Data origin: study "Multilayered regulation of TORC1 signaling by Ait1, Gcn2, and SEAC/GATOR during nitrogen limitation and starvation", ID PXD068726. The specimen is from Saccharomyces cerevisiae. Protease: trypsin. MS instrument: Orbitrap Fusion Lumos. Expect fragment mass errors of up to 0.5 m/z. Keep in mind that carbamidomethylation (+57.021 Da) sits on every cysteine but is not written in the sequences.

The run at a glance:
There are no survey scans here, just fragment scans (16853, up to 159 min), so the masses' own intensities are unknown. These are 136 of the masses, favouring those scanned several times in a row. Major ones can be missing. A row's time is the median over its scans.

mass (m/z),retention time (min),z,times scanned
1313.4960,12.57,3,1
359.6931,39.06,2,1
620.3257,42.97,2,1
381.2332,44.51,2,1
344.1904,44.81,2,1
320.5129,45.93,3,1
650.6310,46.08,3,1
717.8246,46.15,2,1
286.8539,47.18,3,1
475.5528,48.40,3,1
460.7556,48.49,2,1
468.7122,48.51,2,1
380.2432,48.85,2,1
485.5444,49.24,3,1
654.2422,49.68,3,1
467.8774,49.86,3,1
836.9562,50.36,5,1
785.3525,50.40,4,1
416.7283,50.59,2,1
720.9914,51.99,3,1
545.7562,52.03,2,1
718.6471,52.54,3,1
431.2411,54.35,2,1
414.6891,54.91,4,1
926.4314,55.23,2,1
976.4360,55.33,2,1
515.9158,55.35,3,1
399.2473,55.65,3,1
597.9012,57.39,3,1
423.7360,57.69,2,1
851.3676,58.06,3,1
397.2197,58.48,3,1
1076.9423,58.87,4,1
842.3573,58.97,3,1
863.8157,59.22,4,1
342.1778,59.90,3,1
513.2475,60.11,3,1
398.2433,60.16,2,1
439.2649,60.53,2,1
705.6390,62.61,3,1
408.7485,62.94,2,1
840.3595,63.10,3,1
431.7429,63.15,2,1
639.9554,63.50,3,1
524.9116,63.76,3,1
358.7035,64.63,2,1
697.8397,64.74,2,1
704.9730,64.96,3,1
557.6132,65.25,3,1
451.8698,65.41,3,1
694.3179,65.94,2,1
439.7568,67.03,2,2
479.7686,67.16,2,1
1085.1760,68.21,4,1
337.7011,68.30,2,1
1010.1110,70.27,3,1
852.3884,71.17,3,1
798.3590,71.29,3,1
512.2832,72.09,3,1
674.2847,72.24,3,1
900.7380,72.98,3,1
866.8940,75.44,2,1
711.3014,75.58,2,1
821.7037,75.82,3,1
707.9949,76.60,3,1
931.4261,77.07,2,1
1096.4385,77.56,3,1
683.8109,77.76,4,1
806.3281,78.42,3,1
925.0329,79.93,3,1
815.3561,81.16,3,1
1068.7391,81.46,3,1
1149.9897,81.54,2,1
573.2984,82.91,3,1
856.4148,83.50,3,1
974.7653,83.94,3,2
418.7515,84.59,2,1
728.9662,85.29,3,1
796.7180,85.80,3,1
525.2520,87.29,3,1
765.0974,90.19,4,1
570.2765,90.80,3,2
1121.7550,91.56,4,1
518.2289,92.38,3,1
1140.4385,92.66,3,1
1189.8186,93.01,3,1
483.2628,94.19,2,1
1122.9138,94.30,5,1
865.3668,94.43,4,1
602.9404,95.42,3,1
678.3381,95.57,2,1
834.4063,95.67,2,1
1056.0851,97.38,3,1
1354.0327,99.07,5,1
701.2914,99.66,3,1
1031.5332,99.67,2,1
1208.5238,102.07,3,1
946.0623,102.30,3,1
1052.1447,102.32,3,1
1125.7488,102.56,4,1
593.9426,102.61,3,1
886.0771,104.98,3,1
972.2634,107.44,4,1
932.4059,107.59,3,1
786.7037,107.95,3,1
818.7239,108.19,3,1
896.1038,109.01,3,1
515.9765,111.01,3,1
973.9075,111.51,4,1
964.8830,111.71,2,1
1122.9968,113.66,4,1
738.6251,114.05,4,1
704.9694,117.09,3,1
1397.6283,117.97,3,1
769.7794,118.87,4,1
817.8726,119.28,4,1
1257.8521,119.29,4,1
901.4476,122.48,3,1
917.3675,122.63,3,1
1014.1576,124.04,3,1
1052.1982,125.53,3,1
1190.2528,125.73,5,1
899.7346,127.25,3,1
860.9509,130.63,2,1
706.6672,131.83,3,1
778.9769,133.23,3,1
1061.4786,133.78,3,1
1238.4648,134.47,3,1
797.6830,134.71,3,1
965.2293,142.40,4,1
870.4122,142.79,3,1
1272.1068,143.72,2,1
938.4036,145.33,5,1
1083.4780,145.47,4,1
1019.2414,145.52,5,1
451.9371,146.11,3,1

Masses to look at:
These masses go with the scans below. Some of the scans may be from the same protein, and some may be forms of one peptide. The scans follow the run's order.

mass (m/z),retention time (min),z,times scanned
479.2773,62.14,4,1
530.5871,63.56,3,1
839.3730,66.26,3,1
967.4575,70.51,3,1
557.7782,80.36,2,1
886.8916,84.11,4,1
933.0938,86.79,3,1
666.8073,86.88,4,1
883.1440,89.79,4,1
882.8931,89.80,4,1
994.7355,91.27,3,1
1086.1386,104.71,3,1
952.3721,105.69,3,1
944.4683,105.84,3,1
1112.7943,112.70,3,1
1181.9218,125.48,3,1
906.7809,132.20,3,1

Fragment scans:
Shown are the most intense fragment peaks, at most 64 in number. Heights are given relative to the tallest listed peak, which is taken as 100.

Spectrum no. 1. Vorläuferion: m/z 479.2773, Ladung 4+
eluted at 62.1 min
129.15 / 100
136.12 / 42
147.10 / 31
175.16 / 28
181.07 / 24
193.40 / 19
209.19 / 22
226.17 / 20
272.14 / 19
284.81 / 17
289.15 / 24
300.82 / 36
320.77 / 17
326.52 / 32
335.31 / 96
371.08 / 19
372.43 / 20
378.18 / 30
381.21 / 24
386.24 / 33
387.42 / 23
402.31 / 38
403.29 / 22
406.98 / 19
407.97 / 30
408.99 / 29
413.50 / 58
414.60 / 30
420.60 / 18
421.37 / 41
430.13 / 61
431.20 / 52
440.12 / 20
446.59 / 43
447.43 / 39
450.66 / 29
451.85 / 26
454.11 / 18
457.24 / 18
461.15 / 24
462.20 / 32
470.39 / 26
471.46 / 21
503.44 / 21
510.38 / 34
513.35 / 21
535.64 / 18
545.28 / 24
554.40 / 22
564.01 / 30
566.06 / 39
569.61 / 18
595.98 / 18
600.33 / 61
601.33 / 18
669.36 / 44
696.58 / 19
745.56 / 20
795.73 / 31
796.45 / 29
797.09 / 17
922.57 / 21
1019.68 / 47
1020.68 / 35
Possible sequences:
  KPTVNRPIIKS(ph)PTLNR (99%)
Protein: Probable 26S proteasome subunit YTA6 (YTA6, P40328)
Peak assignments:
129.15 / 100 [?]
136.12 / 42 [?]
147.10 / 31 [?]
175.16 / 28 [y1]
181.07 / 24 [?]
193.40 / 19 [?]
209.19 / 22 [b2-NH3]
226.17 / 20 [b2]
272.14 / 19 [y2-NH3]
284.81 / 17 [?]
289.15 / 24 [y2]
300.82 / 36 [y5 2+]
320.77 / 17 [?]
326.52 / 32 [?]
335.31 / 96 [?]
371.08 / 19 [?]
372.43 / 20 [?]
378.18 / 30 [?]
381.21 / 24 [?]
386.24 / 33 [?]
387.42 / 23 [?]
402.31 / 38 [y3]
403.29 / 22 [?]
406.98 / 19 [?]
407.97 / 30 [?]
408.99 / 29 [?]
413.50 / 58 [?]
414.60 / 30 [?]
420.60 / 18 [?]
421.37 / 41 [?]
430.13 / 61 [?]
431.20 / 52 [?]
440.12 / 20 [?]
446.59 / 43 [?]
447.43 / 39 [?]
450.66 / 29 [?]
451.85 / 26 [?]
454.11 / 18 [b8 2+]
457.24 / 18 [?]
461.15 / 24 [?]
462.20 / 32 [?]
470.39 / 26 [?]
471.46 / 21 [?]
503.44 / 21 [y4]
510.38 / 34 [b9 2+]
513.35 / 21 [?]
535.64 / 18 [?]
545.28 / 24 [?]
554.40 / 22 [?]
564.01 / 30 [y14 3+]
566.06 / 39 [?]
569.61 / 18 [?]
595.98 / 18 [?]
600.33 / 61 [y5]
601.33 / 18 [y5 isotope]
669.36 / 44 [y6-H3PO4]
696.58 / 19 [b6]
745.56 / 20 [?]
795.73 / 31 [?]
796.45 / 29 [?]
797.09 / 17 [?]
922.57 / 21 [?]
1019.68 / 47 [b9]
1020.68 / 35 [b9 isotope]

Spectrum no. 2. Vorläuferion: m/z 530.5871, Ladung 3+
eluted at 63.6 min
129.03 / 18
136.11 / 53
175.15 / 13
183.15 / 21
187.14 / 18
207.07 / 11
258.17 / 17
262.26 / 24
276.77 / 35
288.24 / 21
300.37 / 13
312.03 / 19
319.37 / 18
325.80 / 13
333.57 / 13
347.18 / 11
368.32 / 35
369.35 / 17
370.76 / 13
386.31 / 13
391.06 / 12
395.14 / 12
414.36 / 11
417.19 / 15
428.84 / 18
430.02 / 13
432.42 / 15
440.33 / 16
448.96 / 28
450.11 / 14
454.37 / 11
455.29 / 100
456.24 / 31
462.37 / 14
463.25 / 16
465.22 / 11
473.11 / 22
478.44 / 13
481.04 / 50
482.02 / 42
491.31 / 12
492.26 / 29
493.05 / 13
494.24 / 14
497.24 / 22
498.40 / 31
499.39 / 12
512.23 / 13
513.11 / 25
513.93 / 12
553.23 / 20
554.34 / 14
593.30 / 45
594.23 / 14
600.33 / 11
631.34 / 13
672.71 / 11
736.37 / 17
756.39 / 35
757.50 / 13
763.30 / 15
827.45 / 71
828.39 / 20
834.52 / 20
Possible sequences:
  TRS(ph)QPIAYTTESR (90%)
  T(ph)RSQPIAYTTESR (10%)
Same sequence; the site is what is uncertain.
Protein: Protein ECM3 (ECM3, Q99252)
Peak assignments for the leading candidate:
129.03 / 18 [?]
136.11 / 53 [imm Y]
175.15 / 13 [y1]
183.15 / 21 [?]
187.14 / 18 [?]
207.07 / 11 [?]
258.17 / 17 [b2]
262.26 / 24 [y2]
276.77 / 35 [b5-H3PO4 2+]
288.24 / 21 [?]
300.37 / 13 [?]
312.03 / 19 [?]
319.37 / 18 [?]
325.80 / 13 [b5 2+]
333.57 / 13 [?]
347.18 / 11 [?]
368.32 / 35 [?]
369.35 / 17 [?]
370.76 / 13 [?]
386.31 / 13 [?]
391.06 / 12 [?]
395.14 / 12 [?]
414.36 / 11 [y7 2+]
417.19 / 15 [?]
428.84 / 18 [?]
430.02 / 13 [?]
432.42 / 15 [?]
440.33 / 16 [?]
448.96 / 28 [?]
450.11 / 14 [?]
454.37 / 11 [?]
455.29 / 100 [b4-H3PO4]
456.24 / 31 [b4-H3PO4 isotope]
462.37 / 14 [?]
463.25 / 16 [?]
465.22 / 11 [?]
473.11 / 22 [?]
478.44 / 13 [?]
481.04 / 50 [?]
482.02 / 42 [?]
491.31 / 12 [?]
492.26 / 29 [y4]
493.05 / 13 [?]
494.24 / 14 [?]
497.24 / 22 [?]
498.40 / 31 [parent-H3PO4 3+]
499.39 / 12 [?]
512.23 / 13 [?]
513.11 / 25 [?]
513.93 / 12 [?]
553.23 / 20 [b4]
554.34 / 14 [?]
593.30 / 45 [y5]
594.23 / 14 [y5 isotope]
600.33 / 11 [b10 2+]
631.34 / 13 [?]
672.71 / 11 [?]
736.37 / 17 [?]
756.39 / 35 [y6]
757.50 / 13 [y6 isotope]
763.30 / 15 [b6]
827.45 / 71 [y7]
828.39 / 20 [y7 isotope]
834.52 / 20 [?]

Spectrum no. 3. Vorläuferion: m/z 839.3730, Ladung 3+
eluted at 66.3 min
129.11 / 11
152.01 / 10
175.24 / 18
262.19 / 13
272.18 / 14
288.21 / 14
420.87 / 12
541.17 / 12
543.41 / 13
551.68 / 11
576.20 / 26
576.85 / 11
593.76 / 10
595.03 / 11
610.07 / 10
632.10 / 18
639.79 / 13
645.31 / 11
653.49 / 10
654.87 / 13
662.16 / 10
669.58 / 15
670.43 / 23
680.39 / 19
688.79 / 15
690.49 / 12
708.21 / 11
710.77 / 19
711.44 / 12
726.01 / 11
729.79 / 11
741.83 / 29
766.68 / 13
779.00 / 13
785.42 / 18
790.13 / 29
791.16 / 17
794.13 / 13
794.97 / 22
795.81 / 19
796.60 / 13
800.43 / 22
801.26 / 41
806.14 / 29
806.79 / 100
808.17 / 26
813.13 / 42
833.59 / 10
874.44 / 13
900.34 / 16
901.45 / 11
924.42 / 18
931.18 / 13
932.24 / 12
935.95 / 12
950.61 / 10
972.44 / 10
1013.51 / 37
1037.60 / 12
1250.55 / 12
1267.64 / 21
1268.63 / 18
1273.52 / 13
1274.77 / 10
Possible sequences: unidentified

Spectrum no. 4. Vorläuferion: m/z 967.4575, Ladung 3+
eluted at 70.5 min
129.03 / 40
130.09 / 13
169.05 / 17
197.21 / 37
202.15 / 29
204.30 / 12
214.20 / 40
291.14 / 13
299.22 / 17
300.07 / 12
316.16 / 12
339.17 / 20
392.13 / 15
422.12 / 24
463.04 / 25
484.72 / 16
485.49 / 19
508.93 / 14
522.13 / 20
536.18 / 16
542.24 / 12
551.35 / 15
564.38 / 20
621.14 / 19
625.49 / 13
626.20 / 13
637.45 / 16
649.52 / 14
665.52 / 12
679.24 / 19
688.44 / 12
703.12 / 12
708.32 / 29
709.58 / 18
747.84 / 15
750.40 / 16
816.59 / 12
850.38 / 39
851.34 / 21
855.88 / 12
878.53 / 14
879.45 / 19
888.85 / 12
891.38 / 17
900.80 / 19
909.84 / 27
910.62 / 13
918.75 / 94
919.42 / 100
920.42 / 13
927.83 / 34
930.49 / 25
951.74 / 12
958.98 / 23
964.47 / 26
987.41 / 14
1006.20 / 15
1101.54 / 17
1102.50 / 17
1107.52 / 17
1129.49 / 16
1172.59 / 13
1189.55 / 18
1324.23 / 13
Possible sequences:
  QINSNNNSGININNNTSHNSNINMGSK (90%)
Protein: Transcription factor SFP1 (SFP1, P32432)
Peak assignments:
129.03 / 40 [y1-H2O]
130.09 / 13 [?]
169.05 / 17 [?]
197.21 / 37 [?]
202.15 / 29 [?]
204.30 / 12 [?]
214.20 / 40 [a2]
291.14 / 13 [y3]
299.22 / 17 [?]
300.07 / 12 [?]
316.16 / 12 [?]
339.17 / 20 [b3-NH3]
392.13 / 15 [?]
422.12 / 24 [y4]
463.04 / 25 [?]
484.72 / 16 [?]
485.49 / 19 [?]
508.93 / 14 [?]
522.13 / 20 [?]
536.18 / 16 [y5]
542.24 / 12 [?]
551.35 / 15 [y10 2+]
564.38 / 20 [?]
621.14 / 19 [?]
625.49 / 13 [?]
626.20 / 13 [?]
637.45 / 16 [?]
649.52 / 14 [y6]
665.52 / 12 [?]
679.24 / 19 [?]
688.44 / 12 [?]
703.12 / 12 [?]
708.32 / 29 [?]
709.58 / 18 [?]
747.84 / 15 [?]
750.40 / 16 [?]
816.59 / 12 [y15 2+]
850.38 / 39 [y8]
851.34 / 21 [y8 isotope]
855.88 / 12 [?]
878.53 / 14 [?]
879.45 / 19 [?]
888.85 / 12 [?]
891.38 / 17 [b17-H2O 2+]
900.80 / 19 [b17 2+]
909.84 / 27 [?]
910.62 / 13 [?]
918.75 / 94 [?]
919.42 / 100 [?]
920.42 / 13 [?]
927.83 / 34 [?]
930.49 / 25 [?]
951.74 / 12 [?]
958.98 / 23 [?]
964.47 / 26 [y9]
987.41 / 14 [?]
1006.20 / 15 [?]
1101.54 / 17 [y10]
1102.50 / 17 [?]
1107.52 / 17 [?]
1129.49 / 16 [?]
1172.59 / 13 [y22 2+]
1189.55 / 18 [?]
1324.23 / 13 [?]

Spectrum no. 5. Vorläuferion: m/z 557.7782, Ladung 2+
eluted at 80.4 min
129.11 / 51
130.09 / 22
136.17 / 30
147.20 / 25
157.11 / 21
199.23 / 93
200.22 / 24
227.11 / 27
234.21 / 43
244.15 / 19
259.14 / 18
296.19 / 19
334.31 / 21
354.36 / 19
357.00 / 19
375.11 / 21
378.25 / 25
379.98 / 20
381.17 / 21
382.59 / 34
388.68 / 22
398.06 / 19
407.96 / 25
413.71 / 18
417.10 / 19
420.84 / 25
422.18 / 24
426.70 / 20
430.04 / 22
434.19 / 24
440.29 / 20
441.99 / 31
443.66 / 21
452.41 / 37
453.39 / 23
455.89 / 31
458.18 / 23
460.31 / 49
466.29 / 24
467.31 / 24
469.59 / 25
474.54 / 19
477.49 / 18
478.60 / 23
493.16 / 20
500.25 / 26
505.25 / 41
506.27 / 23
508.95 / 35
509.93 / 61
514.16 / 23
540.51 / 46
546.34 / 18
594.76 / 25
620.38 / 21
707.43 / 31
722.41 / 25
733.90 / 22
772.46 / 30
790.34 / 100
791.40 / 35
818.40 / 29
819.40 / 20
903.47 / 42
Possible sequences:
  IIT(ph)SDATVSK (55%)
  ILT(ph)SDATVSK (40%)
Mass alone cannot separate the I and L versions.
Protein: Protein ECM3 (ECM3, Q99252) (or a close relative)
Peak assignments for the leading candidate:
129.11 / 51 [y1-H2O]
130.09 / 22 [?]
136.17 / 30 [?]
147.20 / 25 [y1]
157.11 / 21 [?]
199.23 / 93 [a2]
200.22 / 24 [?]
227.11 / 27 [b2]
234.21 / 43 [y2]
244.15 / 19 [?]
259.14 / 18 [?]
296.19 / 19 [?]
334.31 / 21 [?]
354.36 / 19 [y7 2+]
357.00 / 19 [?]
375.11 / 21 [?]
378.25 / 25 [?]
379.98 / 20 [?]
381.17 / 21 [?]
382.59 / 34 [?]
388.68 / 22 [?]
398.06 / 19 [?]
407.96 / 25 [b3]
413.71 / 18 [?]
417.10 / 19 [?]
420.84 / 25 [?]
422.18 / 24 [?]
426.70 / 20 [?]
430.04 / 22 [?]
434.19 / 24 [y4]
440.29 / 20 [?]
441.99 / 31 [?]
443.66 / 21 [?]
452.41 / 37 [y9-H3PO4 2+]
453.39 / 23 [?]
455.89 / 31 [?]
458.18 / 23 [?]
460.31 / 49 [?]
466.29 / 24 [?]
467.31 / 24 [?]
469.59 / 25 [?]
474.54 / 19 [?]
477.49 / 18 [?]
478.60 / 23 [?]
493.16 / 20 [?]
500.25 / 26 [?]
505.25 / 41 [y5]
506.27 / 23 [?]
508.95 / 35 [parent-H3PO4 2+]
509.93 / 61 [?]
514.16 / 23 [?]
540.51 / 46 [?]
546.34 / 18 [?]
594.76 / 25 [?]
620.38 / 21 [y6]
707.43 / 31 [y7]
722.41 / 25 [?]
733.90 / 22 [?]
772.46 / 30 [?]
790.34 / 100 [y8-H3PO4]
791.40 / 35 [y8-H3PO4 isotope]
818.40 / 29 [?]
819.40 / 20 [?]
903.47 / 42 [y9-H3PO4]

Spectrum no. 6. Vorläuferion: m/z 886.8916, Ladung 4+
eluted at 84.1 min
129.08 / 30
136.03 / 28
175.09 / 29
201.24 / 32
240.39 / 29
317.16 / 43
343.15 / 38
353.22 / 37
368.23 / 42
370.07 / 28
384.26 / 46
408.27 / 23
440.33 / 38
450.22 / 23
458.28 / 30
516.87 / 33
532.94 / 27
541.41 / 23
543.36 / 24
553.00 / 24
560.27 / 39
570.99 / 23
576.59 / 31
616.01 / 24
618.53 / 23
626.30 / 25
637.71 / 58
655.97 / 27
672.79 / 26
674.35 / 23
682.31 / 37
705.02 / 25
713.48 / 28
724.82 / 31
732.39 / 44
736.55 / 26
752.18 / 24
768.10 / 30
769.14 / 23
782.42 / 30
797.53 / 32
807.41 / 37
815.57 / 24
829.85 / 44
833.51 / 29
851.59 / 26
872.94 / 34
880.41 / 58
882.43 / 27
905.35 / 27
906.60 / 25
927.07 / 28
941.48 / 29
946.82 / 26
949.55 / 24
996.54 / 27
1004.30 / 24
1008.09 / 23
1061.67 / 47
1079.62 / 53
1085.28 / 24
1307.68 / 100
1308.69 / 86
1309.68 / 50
Possible sequences:
  HYEEAHISTS(ph)PNTTNMSQIPM(ox)NSAGNTSSSVR (30%)
  HYEEAHISTSPNT(ph)TNM(ox)SQIPMNSAGNTSSSVR (30%)
  HYEEAHISTSPNTTNMS(ph)QIPM(ox)NSAGNTSSSVR (5%)
  HYEEAHIST(ph)SPNTTNMSQIPM(ox)NSAGNTSSSVR (5%)
  anything else (30%)
Same sequence; the site is what is uncertain.
Protein: Transcription factor SFP1 (SFP1, P32432), if the peptide is right
Peak assignments for the leading candidate:
129.08 / 30 [?]
136.03 / 28 [imm Y]
175.09 / 29 [y1]
201.24 / 32 [?]
240.39 / 29 [?]
317.16 / 43 [?]
343.15 / 38 [?]
353.22 / 37 [?]
368.23 / 42 [?]
370.07 / 28 [?]
384.26 / 46 [b6 2+]
408.27 / 23 [?]
440.33 / 38 [?]
450.22 / 23 [?]
458.28 / 30 [?]
516.87 / 33 [?]
532.94 / 27 [?]
541.41 / 23 [?]
543.36 / 24 [?]
553.00 / 24 [?]
560.27 / 39 [?]
570.99 / 23 [?]
576.59 / 31 [?]
616.01 / 24 [?]
618.53 / 23 [?]
626.30 / 25 [?]
637.71 / 58 [?]
655.97 / 27 [?]
672.79 / 26 [?]
674.35 / 23 [?]
682.31 / 37 [?]
705.02 / 25 [?]
713.48 / 28 [?]
724.82 / 31 [?]
732.39 / 44 [?]
736.55 / 26 [?]
752.18 / 24 [?]
768.10 / 30 [?]
769.14 / 23 [?]
782.42 / 30 [?]
797.53 / 32 [?]
807.41 / 37 [y8]
815.57 / 24 [?]
829.85 / 44 [?]
833.51 / 29 [?]
851.59 / 26 [?]
872.94 / 34 [?]
880.41 / 58 [b7]
882.43 / 27 [?]
905.35 / 27 [?]
906.60 / 25 [?]
927.07 / 28 [?]
941.48 / 29 [?]
946.82 / 26 [?]
949.55 / 24 [?]
996.54 / 27 [?]
1004.30 / 24 [b27 3+]
1008.09 / 23 [?]
1061.67 / 47 [?]
1079.62 / 53 [y11]
1085.28 / 24 [?]
1307.68 / 100 [?]
1308.69 / 86 [?]
1309.68 / 50 [?]

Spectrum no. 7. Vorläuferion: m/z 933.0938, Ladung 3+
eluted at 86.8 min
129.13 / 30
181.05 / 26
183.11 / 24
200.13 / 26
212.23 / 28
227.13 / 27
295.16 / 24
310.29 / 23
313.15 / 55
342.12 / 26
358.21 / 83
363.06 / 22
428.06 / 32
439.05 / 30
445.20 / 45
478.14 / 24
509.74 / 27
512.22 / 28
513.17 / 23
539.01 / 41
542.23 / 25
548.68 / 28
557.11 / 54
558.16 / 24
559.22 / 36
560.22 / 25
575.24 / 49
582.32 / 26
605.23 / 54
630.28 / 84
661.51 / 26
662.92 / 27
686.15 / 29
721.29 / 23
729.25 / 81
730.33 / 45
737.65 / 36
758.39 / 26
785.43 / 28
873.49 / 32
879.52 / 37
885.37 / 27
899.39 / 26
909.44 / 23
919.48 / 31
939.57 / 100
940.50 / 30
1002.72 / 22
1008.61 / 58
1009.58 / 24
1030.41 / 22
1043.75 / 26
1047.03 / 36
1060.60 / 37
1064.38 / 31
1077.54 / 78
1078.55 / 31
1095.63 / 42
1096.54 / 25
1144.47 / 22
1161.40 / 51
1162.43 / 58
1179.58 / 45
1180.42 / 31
Possible sequences:
  EDDNTPAGHAGNPTNISS(ph)PIVANSPNK (85%)
  EDDNTPAGHAGNPTNIS(ph)SPIVANSPNK (15%)
Same sequence; the site is what is uncertain.
Protein: Nucleoporin ASM4 (ASM4, Q05166)
Peak assignments for the leading candidate:
129.13 / 30 [y1-H2O]
181.05 / 26 [?]
183.11 / 24 [?]
200.13 / 26 [?]
212.23 / 28 [?]
227.13 / 27 [b2-H2O]
295.16 / 24 [?]
310.29 / 23 [?]
313.15 / 55 [?]
342.12 / 26 [b3-H2O]
358.21 / 83 [y3]
363.06 / 22 [?]
428.06 / 32 [?]
439.05 / 30 [?]
445.20 / 45 [y4]
478.14 / 24 [?]
509.74 / 27 [?]
512.22 / 28 [?]
513.17 / 23 [?]
539.01 / 41 [?]
542.23 / 25 [y5-NH3]
548.68 / 28 [?]
557.11 / 54 [?]
558.16 / 24 [?]
559.22 / 36 [y5]
560.22 / 25 [?]
575.24 / 49 [b5]
582.32 / 26 [?]
605.23 / 54 [?]
630.28 / 84 [y6]
661.51 / 26 [?]
662.92 / 27 [?]
686.15 / 29 [?]
721.29 / 23 [?]
729.25 / 81 [y7]
730.33 / 45 [y7 isotope]
737.65 / 36 [?]
758.39 / 26 [?]
785.43 / 28 [?]
873.49 / 32 [?]
879.52 / 37 [?]
885.37 / 27 [?]
899.39 / 26 [?]
909.44 / 23 [?]
919.48 / 31 [?]
939.57 / 100 [y9]
940.50 / 30 [y9 isotope]
1002.72 / 22 [?]
1008.61 / 58 [y10-H3PO4]
1009.58 / 24 [y10-H3PO4 isotope]
1030.41 / 22 [?]
1043.75 / 26 [?]
1047.03 / 36 [?]
1060.60 / 37 [?]
1064.38 / 31 [?]
1077.54 / 78 [?]
1078.55 / 31 [?]
1095.63 / 42 [y11-H3PO4]
1096.54 / 25 [y11-H3PO4 isotope]
1144.47 / 22 [?]
1161.40 / 51 [?]
1162.43 / 58 [y23 2+ or b12-NH3]
1179.58 / 45 [b12]
1180.42 / 31 [b12 isotope]

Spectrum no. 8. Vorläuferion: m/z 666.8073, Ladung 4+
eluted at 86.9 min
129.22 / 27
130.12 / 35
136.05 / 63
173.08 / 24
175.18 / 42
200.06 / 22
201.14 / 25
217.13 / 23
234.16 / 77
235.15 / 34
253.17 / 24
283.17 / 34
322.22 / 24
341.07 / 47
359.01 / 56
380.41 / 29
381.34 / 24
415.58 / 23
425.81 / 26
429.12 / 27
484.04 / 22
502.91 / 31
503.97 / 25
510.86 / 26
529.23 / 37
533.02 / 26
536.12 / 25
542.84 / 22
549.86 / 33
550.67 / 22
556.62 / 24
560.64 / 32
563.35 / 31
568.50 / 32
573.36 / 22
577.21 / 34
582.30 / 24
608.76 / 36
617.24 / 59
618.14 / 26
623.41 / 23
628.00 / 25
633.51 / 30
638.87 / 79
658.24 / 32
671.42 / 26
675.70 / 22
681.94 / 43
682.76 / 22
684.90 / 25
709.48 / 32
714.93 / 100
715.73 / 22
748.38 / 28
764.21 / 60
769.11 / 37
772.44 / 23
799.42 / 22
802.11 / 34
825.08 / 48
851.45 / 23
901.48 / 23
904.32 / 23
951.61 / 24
Possible sequences: no reliable match

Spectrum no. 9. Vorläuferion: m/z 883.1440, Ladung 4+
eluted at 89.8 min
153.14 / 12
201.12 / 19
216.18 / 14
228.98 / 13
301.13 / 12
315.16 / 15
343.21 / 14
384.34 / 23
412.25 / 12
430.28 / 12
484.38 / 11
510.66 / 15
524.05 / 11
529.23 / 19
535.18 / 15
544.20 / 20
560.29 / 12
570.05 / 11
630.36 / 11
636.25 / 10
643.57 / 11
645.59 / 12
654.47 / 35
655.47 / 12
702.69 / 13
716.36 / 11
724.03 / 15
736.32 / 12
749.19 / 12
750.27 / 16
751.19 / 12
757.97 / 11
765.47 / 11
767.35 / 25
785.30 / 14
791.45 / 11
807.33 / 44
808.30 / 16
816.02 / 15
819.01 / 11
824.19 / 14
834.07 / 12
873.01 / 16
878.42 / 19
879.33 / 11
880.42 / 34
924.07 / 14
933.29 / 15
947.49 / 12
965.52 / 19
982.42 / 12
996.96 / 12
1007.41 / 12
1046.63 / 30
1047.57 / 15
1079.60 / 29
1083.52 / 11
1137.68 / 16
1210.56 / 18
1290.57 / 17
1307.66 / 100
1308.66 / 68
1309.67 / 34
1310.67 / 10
Possible sequences:
  HYEEAHISTSPNTTNMS(ph)QIPMNSAGNTSSSVR isolated at M+1 (40%)
  HYEEAHISTS(ph)PNTTNMSQIPMNSAGNTSSSVR isolated at M+1 (30%)
  HYEEAHISTSPNTT(ph)NMSQIPMNSAGNTSSSVR isolated at M+1 (10%)
  HYEEAHIST(ph)SPNTTNMSQIPMNSAGNTSSSVR isolated at M+1 (5%)
Same sequence; the site is what is uncertain.
Protein: Transcription factor SFP1 (SFP1, P32432)
Peak assignments for the leading candidate:
153.14 / 12 [?]
201.12 / 19 [?]
216.18 / 14 [?]
228.98 / 13 [?]
301.13 / 12 [b2]
315.16 / 15 [?]
343.21 / 14 [y3-H2O]
384.34 / 23 [b6 2+]
412.25 / 12 [b3-H2O]
430.28 / 12 [b3 or y4-H2O]
484.38 / 11 [b8 2+]
510.66 / 15 [?]
524.05 / 11 [?]
529.23 / 19 [?]
535.18 / 15 [y5 or b9 2+]
544.20 / 20 [?]
560.29 / 12 [?]
570.05 / 11 [?]
630.36 / 11 [b5]
636.25 / 10 [y6]
643.57 / 11 [?]
645.59 / 12 [?]
654.47 / 35 [y13 2+]
655.47 / 12 [?]
702.69 / 13 [?]
716.36 / 11 [?]
724.03 / 15 [?]
736.32 / 12 [?]
749.19 / 12 [?]
750.27 / 16 [y7 or b6-NH3]
751.19 / 12 [?]
757.97 / 11 [?]
765.47 / 11 [?]
767.35 / 25 [b6]
785.30 / 14 [?]
791.45 / 11 [?]
807.33 / 44 [y8]
808.30 / 16 [y8 isotope]
816.02 / 15 [?]
819.01 / 11 [?]
824.19 / 14 [?]
834.07 / 12 [?]
873.01 / 16 [?]
878.42 / 19 [y9]
879.33 / 11 [y9 isotope]
880.42 / 34 [b7]
924.07 / 14 [y17 2+]
933.29 / 15 [?]
947.49 / 12 [y10-H2O]
965.52 / 19 [y10]
982.42 / 12 [?]
996.96 / 12 [?]
1007.41 / 12 [?]
1046.63 / 30 [?]
1047.57 / 15 [?]
1079.60 / 29 [y11]
1083.52 / 11 [?]
1137.68 / 16 [?]
1210.56 / 18 [y12]
1290.57 / 17 [y13-NH3]
1307.66 / 100 [y13]
1308.66 / 68 [y13 isotope]
1309.67 / 34 [?]
1310.67 / 10 [?]

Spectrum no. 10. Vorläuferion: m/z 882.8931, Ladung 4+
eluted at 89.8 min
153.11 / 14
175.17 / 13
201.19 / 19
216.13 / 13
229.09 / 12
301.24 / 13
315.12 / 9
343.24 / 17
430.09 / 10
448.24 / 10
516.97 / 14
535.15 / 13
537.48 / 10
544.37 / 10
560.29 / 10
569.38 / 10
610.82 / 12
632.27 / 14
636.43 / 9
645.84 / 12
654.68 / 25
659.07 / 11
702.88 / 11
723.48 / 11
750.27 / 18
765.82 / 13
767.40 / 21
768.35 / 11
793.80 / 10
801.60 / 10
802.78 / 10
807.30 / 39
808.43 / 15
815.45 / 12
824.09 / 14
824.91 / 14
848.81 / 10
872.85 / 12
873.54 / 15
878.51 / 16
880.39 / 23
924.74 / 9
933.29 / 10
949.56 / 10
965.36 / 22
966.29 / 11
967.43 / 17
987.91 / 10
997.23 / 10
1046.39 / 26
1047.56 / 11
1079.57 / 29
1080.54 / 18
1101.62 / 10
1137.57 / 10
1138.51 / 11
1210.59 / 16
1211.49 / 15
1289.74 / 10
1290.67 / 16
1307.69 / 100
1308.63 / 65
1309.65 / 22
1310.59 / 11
Possible sequences:
  HYEEAHISTS(ph)PNTTNMSQIPMNSAGNTSSSVR (70%)
  HYEEAHIST(ph)SPNTTNMSQIPMNSAGNTSSSVR (15%)
  HYEEAHIS(ph)TSPNTTNMSQIPMNSAGNTSSSVR (5%)
Same sequence; the site is what is uncertain.
Protein: Transcription factor SFP1 (SFP1, P32432)
Peak assignments for the leading candidate:
153.11 / 14 [?]
175.17 / 13 [y1]
201.19 / 19 [?]
216.13 / 13 [?]
229.09 / 12 [?]
301.24 / 13 [b2]
315.12 / 9 [?]
343.24 / 17 [y3-H2O]
430.09 / 10 [b3]
448.24 / 10 [y4]
516.97 / 14 [?]
535.15 / 13 [y5 or b9 2+]
537.48 / 10 [?]
544.37 / 10 [?]
560.29 / 10 [?]
569.38 / 10 [b10-H3PO4 2+]
610.82 / 12 [?]
632.27 / 14 [?]
636.43 / 9 [y6]
645.84 / 12 [?]
654.68 / 25 [?]
659.07 / 11 [?]
702.88 / 11 [?]
723.48 / 11 [?]
750.27 / 18 [y7]
765.82 / 13 [?]
767.40 / 21 [b6]
768.35 / 11 [b6 isotope]
793.80 / 10 [?]
801.60 / 10 [?]
802.78 / 10 [?]
807.30 / 39 [y8]
808.43 / 15 [y8 isotope]
815.45 / 12 [?]
824.09 / 14 [?]
824.91 / 14 [b14 2+]
848.81 / 10 [?]
872.85 / 12 [?]
873.54 / 15 [?]
878.51 / 16 [y9]
880.39 / 23 [b7]
924.74 / 9 [?]
933.29 / 10 [?]
949.56 / 10 [?]
965.36 / 22 [y10 or b26 3+]
966.29 / 11 [?]
967.43 / 17 [b8]
987.91 / 10 [?]
997.23 / 10 [?]
1046.39 / 26 [?]
1047.56 / 11 [?]
1079.57 / 29 [y11]
1080.54 / 18 [y11 isotope]
1101.62 / 10 [?]
1137.57 / 10 [b10-H3PO4]
1138.51 / 11 [?]
1210.59 / 16 [y12]
1211.49 / 15 [y12 isotope]
1289.74 / 10 [?]
1290.67 / 16 [y13-NH3]
1307.69 / 100 [y13]
1308.63 / 65 [y13 isotope]
1309.65 / 22 [?]
1310.59 / 11 [?]

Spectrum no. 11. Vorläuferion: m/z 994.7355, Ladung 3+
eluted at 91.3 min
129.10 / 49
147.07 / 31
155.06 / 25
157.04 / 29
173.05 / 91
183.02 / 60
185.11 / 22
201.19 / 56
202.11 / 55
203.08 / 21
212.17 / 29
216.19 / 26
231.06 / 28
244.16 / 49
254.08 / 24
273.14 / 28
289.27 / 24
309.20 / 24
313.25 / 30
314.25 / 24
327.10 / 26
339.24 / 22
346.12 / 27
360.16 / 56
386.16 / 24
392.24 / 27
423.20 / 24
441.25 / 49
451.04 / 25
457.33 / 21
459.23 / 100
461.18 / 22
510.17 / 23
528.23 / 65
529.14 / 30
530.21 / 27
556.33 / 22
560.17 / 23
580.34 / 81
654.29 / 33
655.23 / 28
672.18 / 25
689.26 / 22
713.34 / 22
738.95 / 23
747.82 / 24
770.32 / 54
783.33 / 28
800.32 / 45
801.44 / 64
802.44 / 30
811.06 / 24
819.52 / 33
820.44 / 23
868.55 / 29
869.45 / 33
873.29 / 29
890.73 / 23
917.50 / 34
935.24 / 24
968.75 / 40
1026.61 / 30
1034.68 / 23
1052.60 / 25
Possible sequences:
  EAGSNSSNAISLDDDDDDEDFGSS(ph)PSKK (60%)
  EAGSNSSNAISLDDDDDDEDFGSSPS(ph)KK (30%)
Same sequence; the site is what is uncertain.
Protein: Transcription initiation factor IIE subunit beta (TFA2, P36145)
Peak assignments for the leading candidate:
129.10 / 49 [y1-H2O]
147.07 / 31 [y1]
155.06 / 25 [?]
157.04 / 29 [?]
173.05 / 91 [a2]
183.02 / 60 [?]
185.11 / 22 [?]
201.19 / 56 [b2]
202.11 / 55 [?]
203.08 / 21 [?]
212.17 / 29 [?]
216.19 / 26 [?]
231.06 / 28 [?]
244.16 / 49 [?]
254.08 / 24 [?]
273.14 / 28 [?]
289.27 / 24 [?]
309.20 / 24 [?]
313.25 / 30 [?]
314.25 / 24 [?]
327.10 / 26 [b4-H2O]
339.24 / 22 [?]
346.12 / 27 [?]
360.16 / 56 [?]
386.16 / 24 [?]
392.24 / 27 [?]
423.20 / 24 [?]
441.25 / 49 [b5-H2O or y4-H2O]
451.04 / 25 [?]
457.33 / 21 [?]
459.23 / 100 [y4 or b5]
461.18 / 22 [?]
510.17 / 23 [?]
528.23 / 65 [y5-H3PO4 or b6-H2O]
529.14 / 30 [?]
530.21 / 27 [?]
556.33 / 22 [?]
560.17 / 23 [?]
580.34 / 81 [?]
654.29 / 33 [?]
655.23 / 28 [?]
672.18 / 25 [?]
689.26 / 22 [?]
713.34 / 22 [y6]
738.95 / 23 [b15 2+]
747.82 / 24 [?]
770.32 / 54 [y7]
783.33 / 28 [?]
800.32 / 45 [b9-H2O]
801.44 / 64 [?]
802.44 / 30 [?]
811.06 / 24 [?]
819.52 / 33 [y8-H3PO4]
820.44 / 23 [?]
868.55 / 29 [?]
869.45 / 33 [?]
873.29 / 29 [?]
890.73 / 23 [?]
917.50 / 34 [y8]
935.24 / 24 [?]
968.75 / 40 [?]
1026.61 / 30 [y18 2+]
1034.68 / 23 [?]
1052.60 / 25 [?]

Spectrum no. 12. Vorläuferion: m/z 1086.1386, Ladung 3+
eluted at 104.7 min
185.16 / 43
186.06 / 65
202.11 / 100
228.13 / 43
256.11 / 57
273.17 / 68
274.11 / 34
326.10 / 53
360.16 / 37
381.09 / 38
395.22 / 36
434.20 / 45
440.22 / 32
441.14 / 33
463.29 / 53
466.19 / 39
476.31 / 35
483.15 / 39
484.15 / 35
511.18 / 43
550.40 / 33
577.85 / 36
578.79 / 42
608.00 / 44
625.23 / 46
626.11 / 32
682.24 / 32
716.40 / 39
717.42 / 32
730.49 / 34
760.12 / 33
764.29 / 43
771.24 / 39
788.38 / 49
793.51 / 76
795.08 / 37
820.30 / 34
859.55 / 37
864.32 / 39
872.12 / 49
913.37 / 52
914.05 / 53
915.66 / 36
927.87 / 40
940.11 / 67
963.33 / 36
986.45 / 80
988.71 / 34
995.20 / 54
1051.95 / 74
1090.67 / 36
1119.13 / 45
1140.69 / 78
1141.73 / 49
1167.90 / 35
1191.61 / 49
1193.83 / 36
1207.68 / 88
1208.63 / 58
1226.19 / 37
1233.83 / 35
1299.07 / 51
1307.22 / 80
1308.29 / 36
Possible sequences:
  SNADSAPLDNANYPLSDHS(ph)PSLNSMDNTTK (60%)
  SNADSAPLDNANYPLSDHSPSLNS(ph)MDNTTK (10%)
  SNADSAPLDNANYPLS(ph)DHSPSLNSMDNTTK (5%)
  SNADS(ph)APLDNANYPLSDHSPSLNSMDNTTK (5%)
  anything else (20%)
Same sequence; the site is what is uncertain.
Protein: Uncharacterized protein YER079W (YER079W, P40052), if the peptide is right
Peak assignments for the leading candidate:
185.16 / 43 [?]
186.06 / 65 [?]
202.11 / 100 [b2]
228.13 / 43 [?]
256.11 / 57 [?]
273.17 / 68 [b3]
274.11 / 34 [?]
326.10 / 53 [?]
360.16 / 37 [?]
381.09 / 38 [?]
395.22 / 36 [?]
434.20 / 45 [?]
440.22 / 32 [?]
441.14 / 33 [?]
463.29 / 53 [y4]
466.19 / 39 [?]
476.31 / 35 [?]
483.15 / 39 [?]
484.15 / 35 [?]
511.18 / 43 [?]
550.40 / 33 [?]
577.85 / 36 [?]
578.79 / 42 [?]
608.00 / 44 [?]
625.23 / 46 [?]
626.11 / 32 [?]
682.24 / 32 [?]
716.40 / 39 [?]
717.42 / 32 [?]
730.49 / 34 [?]
760.12 / 33 [?]
764.29 / 43 [?]
771.24 / 39 [?]
788.38 / 49 [?]
793.51 / 76 [?]
795.08 / 37 [?]
820.30 / 34 [?]
859.55 / 37 [?]
864.32 / 39 [?]
872.12 / 49 [?]
913.37 / 52 [?]
914.05 / 53 [y16 2+]
915.66 / 36 [?]
927.87 / 40 [?]
940.11 / 67 [?]
963.33 / 36 [?]
986.45 / 80 [?]
988.71 / 34 [?]
995.20 / 54 [?]
1051.95 / 74 [?]
1090.67 / 36 [?]
1119.13 / 45 [?]
1140.69 / 78 [?]
1141.73 / 49 [?]
1167.90 / 35 [?]
1191.61 / 49 [?]
1193.83 / 36 [y21 2+]
1207.68 / 88 [y11]
1208.63 / 58 [y11 isotope]
1226.19 / 37 [?]
1233.83 / 35 [?]
1299.07 / 51 [?]
1307.22 / 80 [?]
1308.29 / 36 [?]

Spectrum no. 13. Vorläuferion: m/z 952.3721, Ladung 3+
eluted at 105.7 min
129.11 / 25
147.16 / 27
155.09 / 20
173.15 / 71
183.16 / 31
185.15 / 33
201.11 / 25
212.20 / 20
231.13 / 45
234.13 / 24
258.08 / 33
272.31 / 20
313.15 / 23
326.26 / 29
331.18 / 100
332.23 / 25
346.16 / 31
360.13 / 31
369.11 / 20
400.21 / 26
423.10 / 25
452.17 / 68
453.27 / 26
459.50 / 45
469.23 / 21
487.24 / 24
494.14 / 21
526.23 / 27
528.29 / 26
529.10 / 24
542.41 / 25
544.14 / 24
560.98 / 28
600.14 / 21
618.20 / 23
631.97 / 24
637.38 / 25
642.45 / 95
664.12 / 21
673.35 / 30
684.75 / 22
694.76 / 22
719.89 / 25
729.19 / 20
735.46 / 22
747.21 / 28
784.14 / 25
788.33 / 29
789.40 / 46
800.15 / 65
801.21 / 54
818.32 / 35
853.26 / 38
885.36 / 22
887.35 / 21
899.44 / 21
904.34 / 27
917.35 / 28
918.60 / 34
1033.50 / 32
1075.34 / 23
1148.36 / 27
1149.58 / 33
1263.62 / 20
Possible sequences:
  EAGSNSSNAISLDDDDDDEDFGSS(ph)PSK isolated at M+1 (95%)
Protein: Transcription initiation factor IIE subunit beta (TFA2, P36145)
Peak assignments:
129.11 / 25 [y1-H2O]
147.16 / 27 [y1]
155.09 / 20 [?]
173.15 / 71 [a2]
183.16 / 31 [b2-H2O]
185.15 / 33 [?]
201.11 / 25 [b2]
212.20 / 20 [?]
231.13 / 45 [?]
234.13 / 24 [y2]
258.08 / 33 [b3]
272.31 / 20 [?]
313.15 / 23 [?]
326.26 / 29 [?]
331.18 / 100 [y3]
332.23 / 25 [?]
346.16 / 31 [?]
360.13 / 31 [?]
369.11 / 20 [?]
400.21 / 26 [y4-H3PO4]
423.10 / 25 [?]
452.17 / 68 [?]
453.27 / 26 [?]
459.50 / 45 [?]
469.23 / 21 [?]
487.24 / 24 [y5-H3PO4]
494.14 / 21 [?]
526.23 / 27 [?]
528.29 / 26 [b6-H2O]
529.10 / 24 [?]
542.41 / 25 [?]
544.14 / 24 [?]
560.98 / 28 [?]
600.14 / 21 [?]
618.20 / 23 [?]
631.97 / 24 [?]
637.38 / 25 [?]
642.45 / 95 [y6]
664.12 / 21 [?]
673.35 / 30 [?]
684.75 / 22 [?]
694.76 / 22 [?]
719.89 / 25 [?]
729.19 / 20 [?]
735.46 / 22 [?]
747.21 / 28 [b8 or y13 2+]
784.14 / 25 [?]
788.33 / 29 [?]
789.40 / 46 [y7]
800.15 / 65 [?]
801.21 / 54 [?]
818.32 / 35 [b9]
853.26 / 38 [?]
885.36 / 22 [?]
887.35 / 21 [y8-NH3]
899.44 / 21 [?]
904.34 / 27 [y8]
917.35 / 28 [?]
918.60 / 34 [y16 2+]
1033.50 / 32 [y9 or b20 2+]
1075.34 / 23 [?]
1148.36 / 27 [y10]
1149.58 / 33 [y22-H3PO4 2+]
1263.62 / 20 [y11]

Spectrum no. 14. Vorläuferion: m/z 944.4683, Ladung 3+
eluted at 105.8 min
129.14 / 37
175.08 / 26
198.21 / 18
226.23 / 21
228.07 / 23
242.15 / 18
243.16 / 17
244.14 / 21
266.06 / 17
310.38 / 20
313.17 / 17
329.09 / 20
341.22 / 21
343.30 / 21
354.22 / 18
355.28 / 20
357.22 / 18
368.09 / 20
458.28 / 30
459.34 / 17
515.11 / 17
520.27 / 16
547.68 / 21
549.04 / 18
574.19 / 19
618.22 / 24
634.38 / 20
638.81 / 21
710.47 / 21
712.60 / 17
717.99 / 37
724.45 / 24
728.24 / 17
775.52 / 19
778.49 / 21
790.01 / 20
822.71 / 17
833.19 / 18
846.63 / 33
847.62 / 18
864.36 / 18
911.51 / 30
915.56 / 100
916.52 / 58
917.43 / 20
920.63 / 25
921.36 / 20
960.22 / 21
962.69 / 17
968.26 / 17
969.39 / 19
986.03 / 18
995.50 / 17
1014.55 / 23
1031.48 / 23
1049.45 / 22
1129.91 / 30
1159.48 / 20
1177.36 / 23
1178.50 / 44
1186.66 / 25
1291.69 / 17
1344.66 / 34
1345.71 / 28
Possible sequences:
  NEQNLEPSS(ph)PVLVSATAVPAESKPMR (45%)
  NEQNLEPSSPVLVS(ph)ATAVPAESKPMR (35%)
  NEQNLEPS(ph)SPVLVSATAVPAESKPMR (5%)
  anything else (15%)
Same sequence; the site is what is uncertain.
Protein: Probable 26S proteasome subunit YTA6 (YTA6, P40328)
Peak assignments for the leading candidate:
129.14 / 37 [?]
175.08 / 26 [y1]
198.21 / 18 [?]
226.23 / 21 [?]
228.07 / 23 [?]
242.15 / 18 [?]
243.16 / 17 [?]
244.14 / 21 [b2]
266.06 / 17 [?]
310.38 / 20 [?]
313.17 / 17 [?]
329.09 / 20 [?]
341.22 / 21 [?]
343.30 / 21 [?]
354.22 / 18 [b3-H2O]
355.28 / 20 [?]
357.22 / 18 [?]
368.09 / 20 [?]
458.28 / 30 [y8 2+ or a4]
459.34 / 17 [?]
515.11 / 17 [?]
520.27 / 16 [?]
547.68 / 21 [?]
549.04 / 18 [?]
574.19 / 19 [?]
618.22 / 24 [y5]
634.38 / 20 [?]
638.81 / 21 [?]
710.47 / 21 [?]
712.60 / 17 [?]
717.99 / 37 [?]
724.45 / 24 [?]
728.24 / 17 [b6]
775.52 / 19 [?]
778.49 / 21 [?]
790.01 / 20 [?]
822.71 / 17 [?]
833.19 / 18 [?]
846.63 / 33 [?]
847.62 / 18 [?]
864.36 / 18 [?]
911.51 / 30 [?]
915.56 / 100 [y8]
916.52 / 58 [y8 isotope]
917.43 / 20 [?]
920.63 / 25 [?]
921.36 / 20 [?]
960.22 / 21 [?]
962.69 / 17 [?]
968.26 / 17 [?]
969.39 / 19 [?]
986.03 / 18 [?]
995.50 / 17 [?]
1014.55 / 23 [y9]
1031.48 / 23 [?]
1049.45 / 22 [?]
1129.91 / 30 [?]
1159.48 / 20 [b10-NH3]
1177.36 / 23 [?]
1178.50 / 44 [?]
1186.66 / 25 [y11]
1291.69 / 17 [?]
1344.66 / 34 [y13]
1345.71 / 28 [y13 isotope]

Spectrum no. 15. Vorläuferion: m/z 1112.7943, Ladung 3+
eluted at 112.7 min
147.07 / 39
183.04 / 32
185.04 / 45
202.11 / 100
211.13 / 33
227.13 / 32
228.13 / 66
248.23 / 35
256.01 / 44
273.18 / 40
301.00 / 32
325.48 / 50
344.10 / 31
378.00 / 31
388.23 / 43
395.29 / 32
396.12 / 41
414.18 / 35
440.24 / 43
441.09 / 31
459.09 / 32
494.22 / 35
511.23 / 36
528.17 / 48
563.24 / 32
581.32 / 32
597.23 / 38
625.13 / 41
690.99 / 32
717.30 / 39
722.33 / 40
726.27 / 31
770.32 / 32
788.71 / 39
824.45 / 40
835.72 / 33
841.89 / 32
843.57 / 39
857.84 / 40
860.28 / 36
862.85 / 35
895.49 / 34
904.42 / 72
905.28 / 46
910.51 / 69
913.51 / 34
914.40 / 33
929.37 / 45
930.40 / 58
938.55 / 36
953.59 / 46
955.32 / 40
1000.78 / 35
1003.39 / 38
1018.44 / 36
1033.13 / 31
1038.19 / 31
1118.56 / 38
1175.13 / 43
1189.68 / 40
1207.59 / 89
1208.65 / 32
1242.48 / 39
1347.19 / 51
Possible sequences:
  SNADSAPLDNANYPLS(ph)DHS(ph)PSLNSMDNTTK (25%)
  SNADS(ph)APLDNANYPLSDHS(ph)PSLNSMDNTTK (20%)
  SNADSAPLDNANY(ph)PLSDHS(ph)PSLNSMDNTTK (15%)
  SNADSAPLDNANYPLSDHS(ph)PS(ph)LNSMDNTTK (10%)
  anything else (30%)
Same sequence; the site is what is uncertain.
Protein: Uncharacterized protein YER079W (YER079W, P40052), if the peptide is right
Peak assignments for the leading candidate:
147.07 / 39 [y1]
183.04 / 32 [?]
185.04 / 45 [?]
202.11 / 100 [b2]
211.13 / 33 [?]
227.13 / 32 [?]
228.13 / 66 [?]
248.23 / 35 [y2]
256.01 / 44 [?]
273.18 / 40 [b3]
301.00 / 32 [?]
325.48 / 50 [?]
344.10 / 31 [?]
378.00 / 31 [?]
388.23 / 43 [b4]
395.29 / 32 [?]
396.12 / 41 [?]
414.18 / 35 [?]
440.24 / 43 [?]
441.09 / 31 [?]
459.09 / 32 [?]
494.22 / 35 [?]
511.23 / 36 [?]
528.17 / 48 [?]
563.24 / 32 [?]
581.32 / 32 [?]
597.23 / 38 [?]
625.13 / 41 [?]
690.99 / 32 [?]
717.30 / 39 [?]
722.33 / 40 [?]
726.27 / 31 [?]
770.32 / 32 [?]
788.71 / 39 [?]
824.45 / 40 [?]
835.72 / 33 [?]
841.89 / 32 [?]
843.57 / 39 [?]
857.84 / 40 [?]
860.28 / 36 [?]
862.85 / 35 [?]
895.49 / 34 [?]
904.42 / 72 [?]
905.28 / 46 [?]
910.51 / 69 [y8]
913.51 / 34 [b17 2+]
914.40 / 33 [?]
929.37 / 45 [?]
930.40 / 58 [?]
938.55 / 36 [?]
953.59 / 46 [?]
955.32 / 40 [?]
1000.78 / 35 [?]
1003.39 / 38 [?]
1018.44 / 36 [?]
1033.13 / 31 [?]
1038.19 / 31 [?]
1118.56 / 38 [?]
1175.13 / 43 [?]
1189.68 / 40 [?]
1207.59 / 89 [y11]
1208.65 / 32 [y11 isotope]
1242.48 / 39 [?]
1347.19 / 51 [?]

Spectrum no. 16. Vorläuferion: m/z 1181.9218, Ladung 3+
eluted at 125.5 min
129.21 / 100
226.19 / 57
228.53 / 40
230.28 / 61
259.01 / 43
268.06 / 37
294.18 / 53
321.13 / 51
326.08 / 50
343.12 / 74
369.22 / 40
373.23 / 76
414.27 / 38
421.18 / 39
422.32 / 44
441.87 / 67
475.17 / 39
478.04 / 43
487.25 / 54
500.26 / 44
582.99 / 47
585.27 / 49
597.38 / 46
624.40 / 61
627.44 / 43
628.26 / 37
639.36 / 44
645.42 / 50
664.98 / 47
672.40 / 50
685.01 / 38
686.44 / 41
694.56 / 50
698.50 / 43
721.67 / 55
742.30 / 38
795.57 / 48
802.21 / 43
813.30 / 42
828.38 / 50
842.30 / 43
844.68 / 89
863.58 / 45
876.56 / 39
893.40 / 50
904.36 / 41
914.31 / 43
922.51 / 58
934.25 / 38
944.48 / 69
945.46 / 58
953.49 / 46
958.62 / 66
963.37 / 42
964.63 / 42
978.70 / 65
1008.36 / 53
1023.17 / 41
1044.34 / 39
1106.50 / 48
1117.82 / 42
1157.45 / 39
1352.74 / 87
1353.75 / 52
Possible sequences:
  KPPVSDTNNNGNNSVLNDLVES(ph)PINANTGNILK isolated at M+1 (65%)
  KPPVSDTNNNGNNS(ph)VLNDLVESPINANTGNILK isolated at M+1 (15%)
  KPPVSDT(ph)NNNGNNSVLNDLVESPINANTGNILK isolated at M+1 (5%)
  anything else (15%)
Same sequence; the site is what is uncertain.
Protein: Serine/threonine-protein kinase RAD53 (RAD53, P22216)
Peak assignments for the leading candidate:
129.21 / 100 [?]
226.19 / 57 [b2]
228.53 / 40 [?]
230.28 / 61 [?]
259.01 / 43 [?]
268.06 / 37 [?]
294.18 / 53 [?]
321.13 / 51 [?]
326.08 / 50 [?]
343.12 / 74 [?]
369.22 / 40 [?]
373.23 / 76 [y3]
414.27 / 38 [?]
421.18 / 39 [?]
422.32 / 44 [b4]
441.87 / 67 [?]
475.17 / 39 [?]
478.04 / 43 [?]
487.25 / 54 [y4]
500.26 / 44 [?]
582.99 / 47 [?]
585.27 / 49 [?]
597.38 / 46 [?]
624.40 / 61 [b6]
627.44 / 43 [?]
628.26 / 37 [?]
639.36 / 44 [?]
645.42 / 50 [y6]
664.98 / 47 [?]
672.40 / 50 [?]
685.01 / 38 [?]
686.44 / 41 [?]
694.56 / 50 [?]
698.50 / 43 [?]
721.67 / 55 [?]
742.30 / 38 [?]
795.57 / 48 [?]
802.21 / 43 [?]
813.30 / 42 [?]
828.38 / 50 [?]
842.30 / 43 [?]
844.68 / 89 [?]
863.58 / 45 [?]
876.56 / 39 [?]
893.40 / 50 [?]
904.36 / 41 [?]
914.31 / 43 [?]
922.51 / 58 [?]
934.25 / 38 [?]
944.48 / 69 [y9]
945.46 / 58 [?]
953.49 / 46 [b9]
958.62 / 66 [?]
963.37 / 42 [?]
964.63 / 42 [?]
978.70 / 65 [?]
1008.36 / 53 [?]
1023.17 / 41 [?]
1044.34 / 39 [?]
1106.50 / 48 [?]
1117.82 / 42 [?]
1157.45 / 39 [?]
1352.74 / 87 [?]
1353.75 / 52 [?]

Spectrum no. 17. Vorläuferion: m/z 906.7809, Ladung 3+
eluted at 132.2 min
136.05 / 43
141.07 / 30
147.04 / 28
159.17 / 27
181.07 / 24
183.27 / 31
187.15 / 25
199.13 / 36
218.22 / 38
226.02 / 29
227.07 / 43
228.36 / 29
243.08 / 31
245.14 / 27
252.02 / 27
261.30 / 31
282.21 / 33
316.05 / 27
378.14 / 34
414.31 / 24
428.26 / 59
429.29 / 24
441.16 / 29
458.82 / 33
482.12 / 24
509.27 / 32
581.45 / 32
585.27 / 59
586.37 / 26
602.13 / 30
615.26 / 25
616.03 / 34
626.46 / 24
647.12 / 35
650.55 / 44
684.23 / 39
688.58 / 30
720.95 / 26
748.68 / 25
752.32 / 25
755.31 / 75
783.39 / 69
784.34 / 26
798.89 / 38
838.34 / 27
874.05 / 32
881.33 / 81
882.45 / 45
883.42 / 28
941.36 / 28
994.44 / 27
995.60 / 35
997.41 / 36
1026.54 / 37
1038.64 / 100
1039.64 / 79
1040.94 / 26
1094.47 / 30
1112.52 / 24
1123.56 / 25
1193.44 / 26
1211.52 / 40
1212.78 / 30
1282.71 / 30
Possible sequences:
  RSVS(ph)EIEIESVQDQPSVAVGSFFK (65%)
  RS(ph)VSEIEIESVQDQPSVAVGSFFK (35%)
Same sequence; the site is what is uncertain.
Protein: DNA-directed RNA polymerase I subunit RPA49 (RPA49, Q01080)
Peak assignments for the leading candidate:
136.05 / 43 [?]
141.07 / 30 [?]
147.04 / 28 [y1]
159.17 / 27 [?]
181.07 / 24 [?]
183.27 / 31 [?]
187.15 / 25 [?]
199.13 / 36 [?]
218.22 / 38 [?]
226.02 / 29 [b2-H2O]
227.07 / 43 [?]
228.36 / 29 [?]
243.08 / 31 [?]
245.14 / 27 [?]
252.02 / 27 [?]
261.30 / 31 [?]
282.21 / 33 [?]
316.05 / 27 [?]
378.14 / 34 [y7 2+]
414.31 / 24 [?]
428.26 / 59 [?]
429.29 / 24 [?]
441.16 / 29 [y3]
458.82 / 33 [?]
482.12 / 24 [a4]
509.27 / 32 [?]
581.45 / 32 [?]
585.27 / 59 [y5]
586.37 / 26 [y5 isotope]
602.13 / 30 [?]
615.26 / 25 [?]
616.03 / 34 [?]
626.46 / 24 [?]
647.12 / 35 [?]
650.55 / 44 [?]
684.23 / 39 [y6]
688.58 / 30 [?]
720.95 / 26 [?]
748.68 / 25 [?]
752.32 / 25 [b6]
755.31 / 75 [y7]
783.39 / 69 [b7-H3PO4]
784.34 / 26 [b7-H3PO4 isotope]
798.89 / 38 [y15 2+]
838.34 / 27 [?]
874.05 / 32 [parent-H3PO4 3+]
881.33 / 81 [b7]
882.45 / 45 [b7 isotope]
883.42 / 28 [?]
941.36 / 28 [y9]
994.44 / 27 [b8]
995.60 / 35 [?]
997.41 / 36 [?]
1026.54 / 37 [?]
1038.64 / 100 [y10]
1039.64 / 79 [y10 isotope]
1040.94 / 26 [y19 2+]
1094.47 / 30 [?]
1112.52 / 24 [b10-H3PO4]
1123.56 / 25 [b9]
1193.44 / 26 [b10-NH3]
1211.52 / 40 [b11-H3PO4]
1212.78 / 30 [?]
1282.71 / 30 [?]

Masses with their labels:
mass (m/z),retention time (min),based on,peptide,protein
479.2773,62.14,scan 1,KPTVNRPIIKS(ph)PTLNR,YTA6
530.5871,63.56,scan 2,TRS(ph)QPIAYTTESR (site uncertain),ECM3
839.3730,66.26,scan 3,not assigned,-
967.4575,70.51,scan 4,QINSNNNSGININNNTSHNSNINMGSK,SFP1
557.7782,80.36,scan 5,IIT(ph)SDATVSK (I or L uncertain),ECM3 (or a close relative)
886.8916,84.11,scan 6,HYEEAHISTS(ph)PNTTNMSQIPM(ox)NSAGNTSSSVR (only a guess),"SFP1, if the peptide is right"
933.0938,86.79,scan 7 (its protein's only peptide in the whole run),EDDNTPAGHAGNPTNISS(ph)PIVANSPNK (site uncertain),ASM4 (rests on one peptide)
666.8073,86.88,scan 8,not assigned,-
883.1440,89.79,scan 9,HYEEAHISTSPNTTNMS(ph)QIPMNSAGNTSSSVR isolated at M+1 (site uncertain),SFP1
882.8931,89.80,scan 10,HYEEAHISTS(ph)PNTTNMSQIPMNSAGNTSSSVR (site uncertain),SFP1
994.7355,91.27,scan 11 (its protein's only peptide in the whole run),EAGSNSSNAISLDDDDDDEDFGSS(ph)PSKK (site uncertain),TFA2 (rests on one peptide)
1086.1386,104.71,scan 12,SNADSAPLDNANYPLSDHS(ph)PSLNSMDNTTK (uncertain),"YER079W, if the peptide is right"
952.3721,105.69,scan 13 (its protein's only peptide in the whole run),EAGSNSSNAISLDDDDDDEDFGSS(ph)PSK isolated at M+1,TFA2 (rests on one peptide)
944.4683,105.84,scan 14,NEQNLEPSS(ph)PVLVSATAVPAESKPMR (site uncertain),YTA6
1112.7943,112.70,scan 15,SNADSAPLDNANYPLS(ph)DHS(ph)PSLNSMDNTTK (only a guess),"YER079W, if the peptide is right"
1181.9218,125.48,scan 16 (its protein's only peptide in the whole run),KPPVSDTNNNGNNSVLNDLVES(ph)PINANTGNILK isolated at M+1 (site uncertain),RAD53 (rests on one peptide)
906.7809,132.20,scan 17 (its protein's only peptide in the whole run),RSVS(ph)EIEIESVQDQPSVAVGSFFK (site uncertain),RPA49 (rests on one peptide)

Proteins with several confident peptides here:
- Scans 1 and 14: 2 peptides of Probable 26S proteasome subunit YTA6 (YTA6, P40328). These scans cover residues 350-365 and 394-419 of its 754 residues.
- Scans 2 and 5: 2 peptides of Protein ECM3 (ECM3, Q99252). These scans cover residues 289-301 and 387-396 of its 613 residues. 1 of the peptides could also come from a close relative.
- Scans 4, 9 and 10: 2 peptides of Transcription factor SFP1 (SFP1, P32432). These scans cover residues 219-250 and 411-437 of its 683 residues. Scan 6 may belong here too.
- Scans 11 and 13: 2 peptides of Transcription initiation factor IIE subunit beta (TFA2, P36145). These scans cover residues 74-101 of its 328 residues.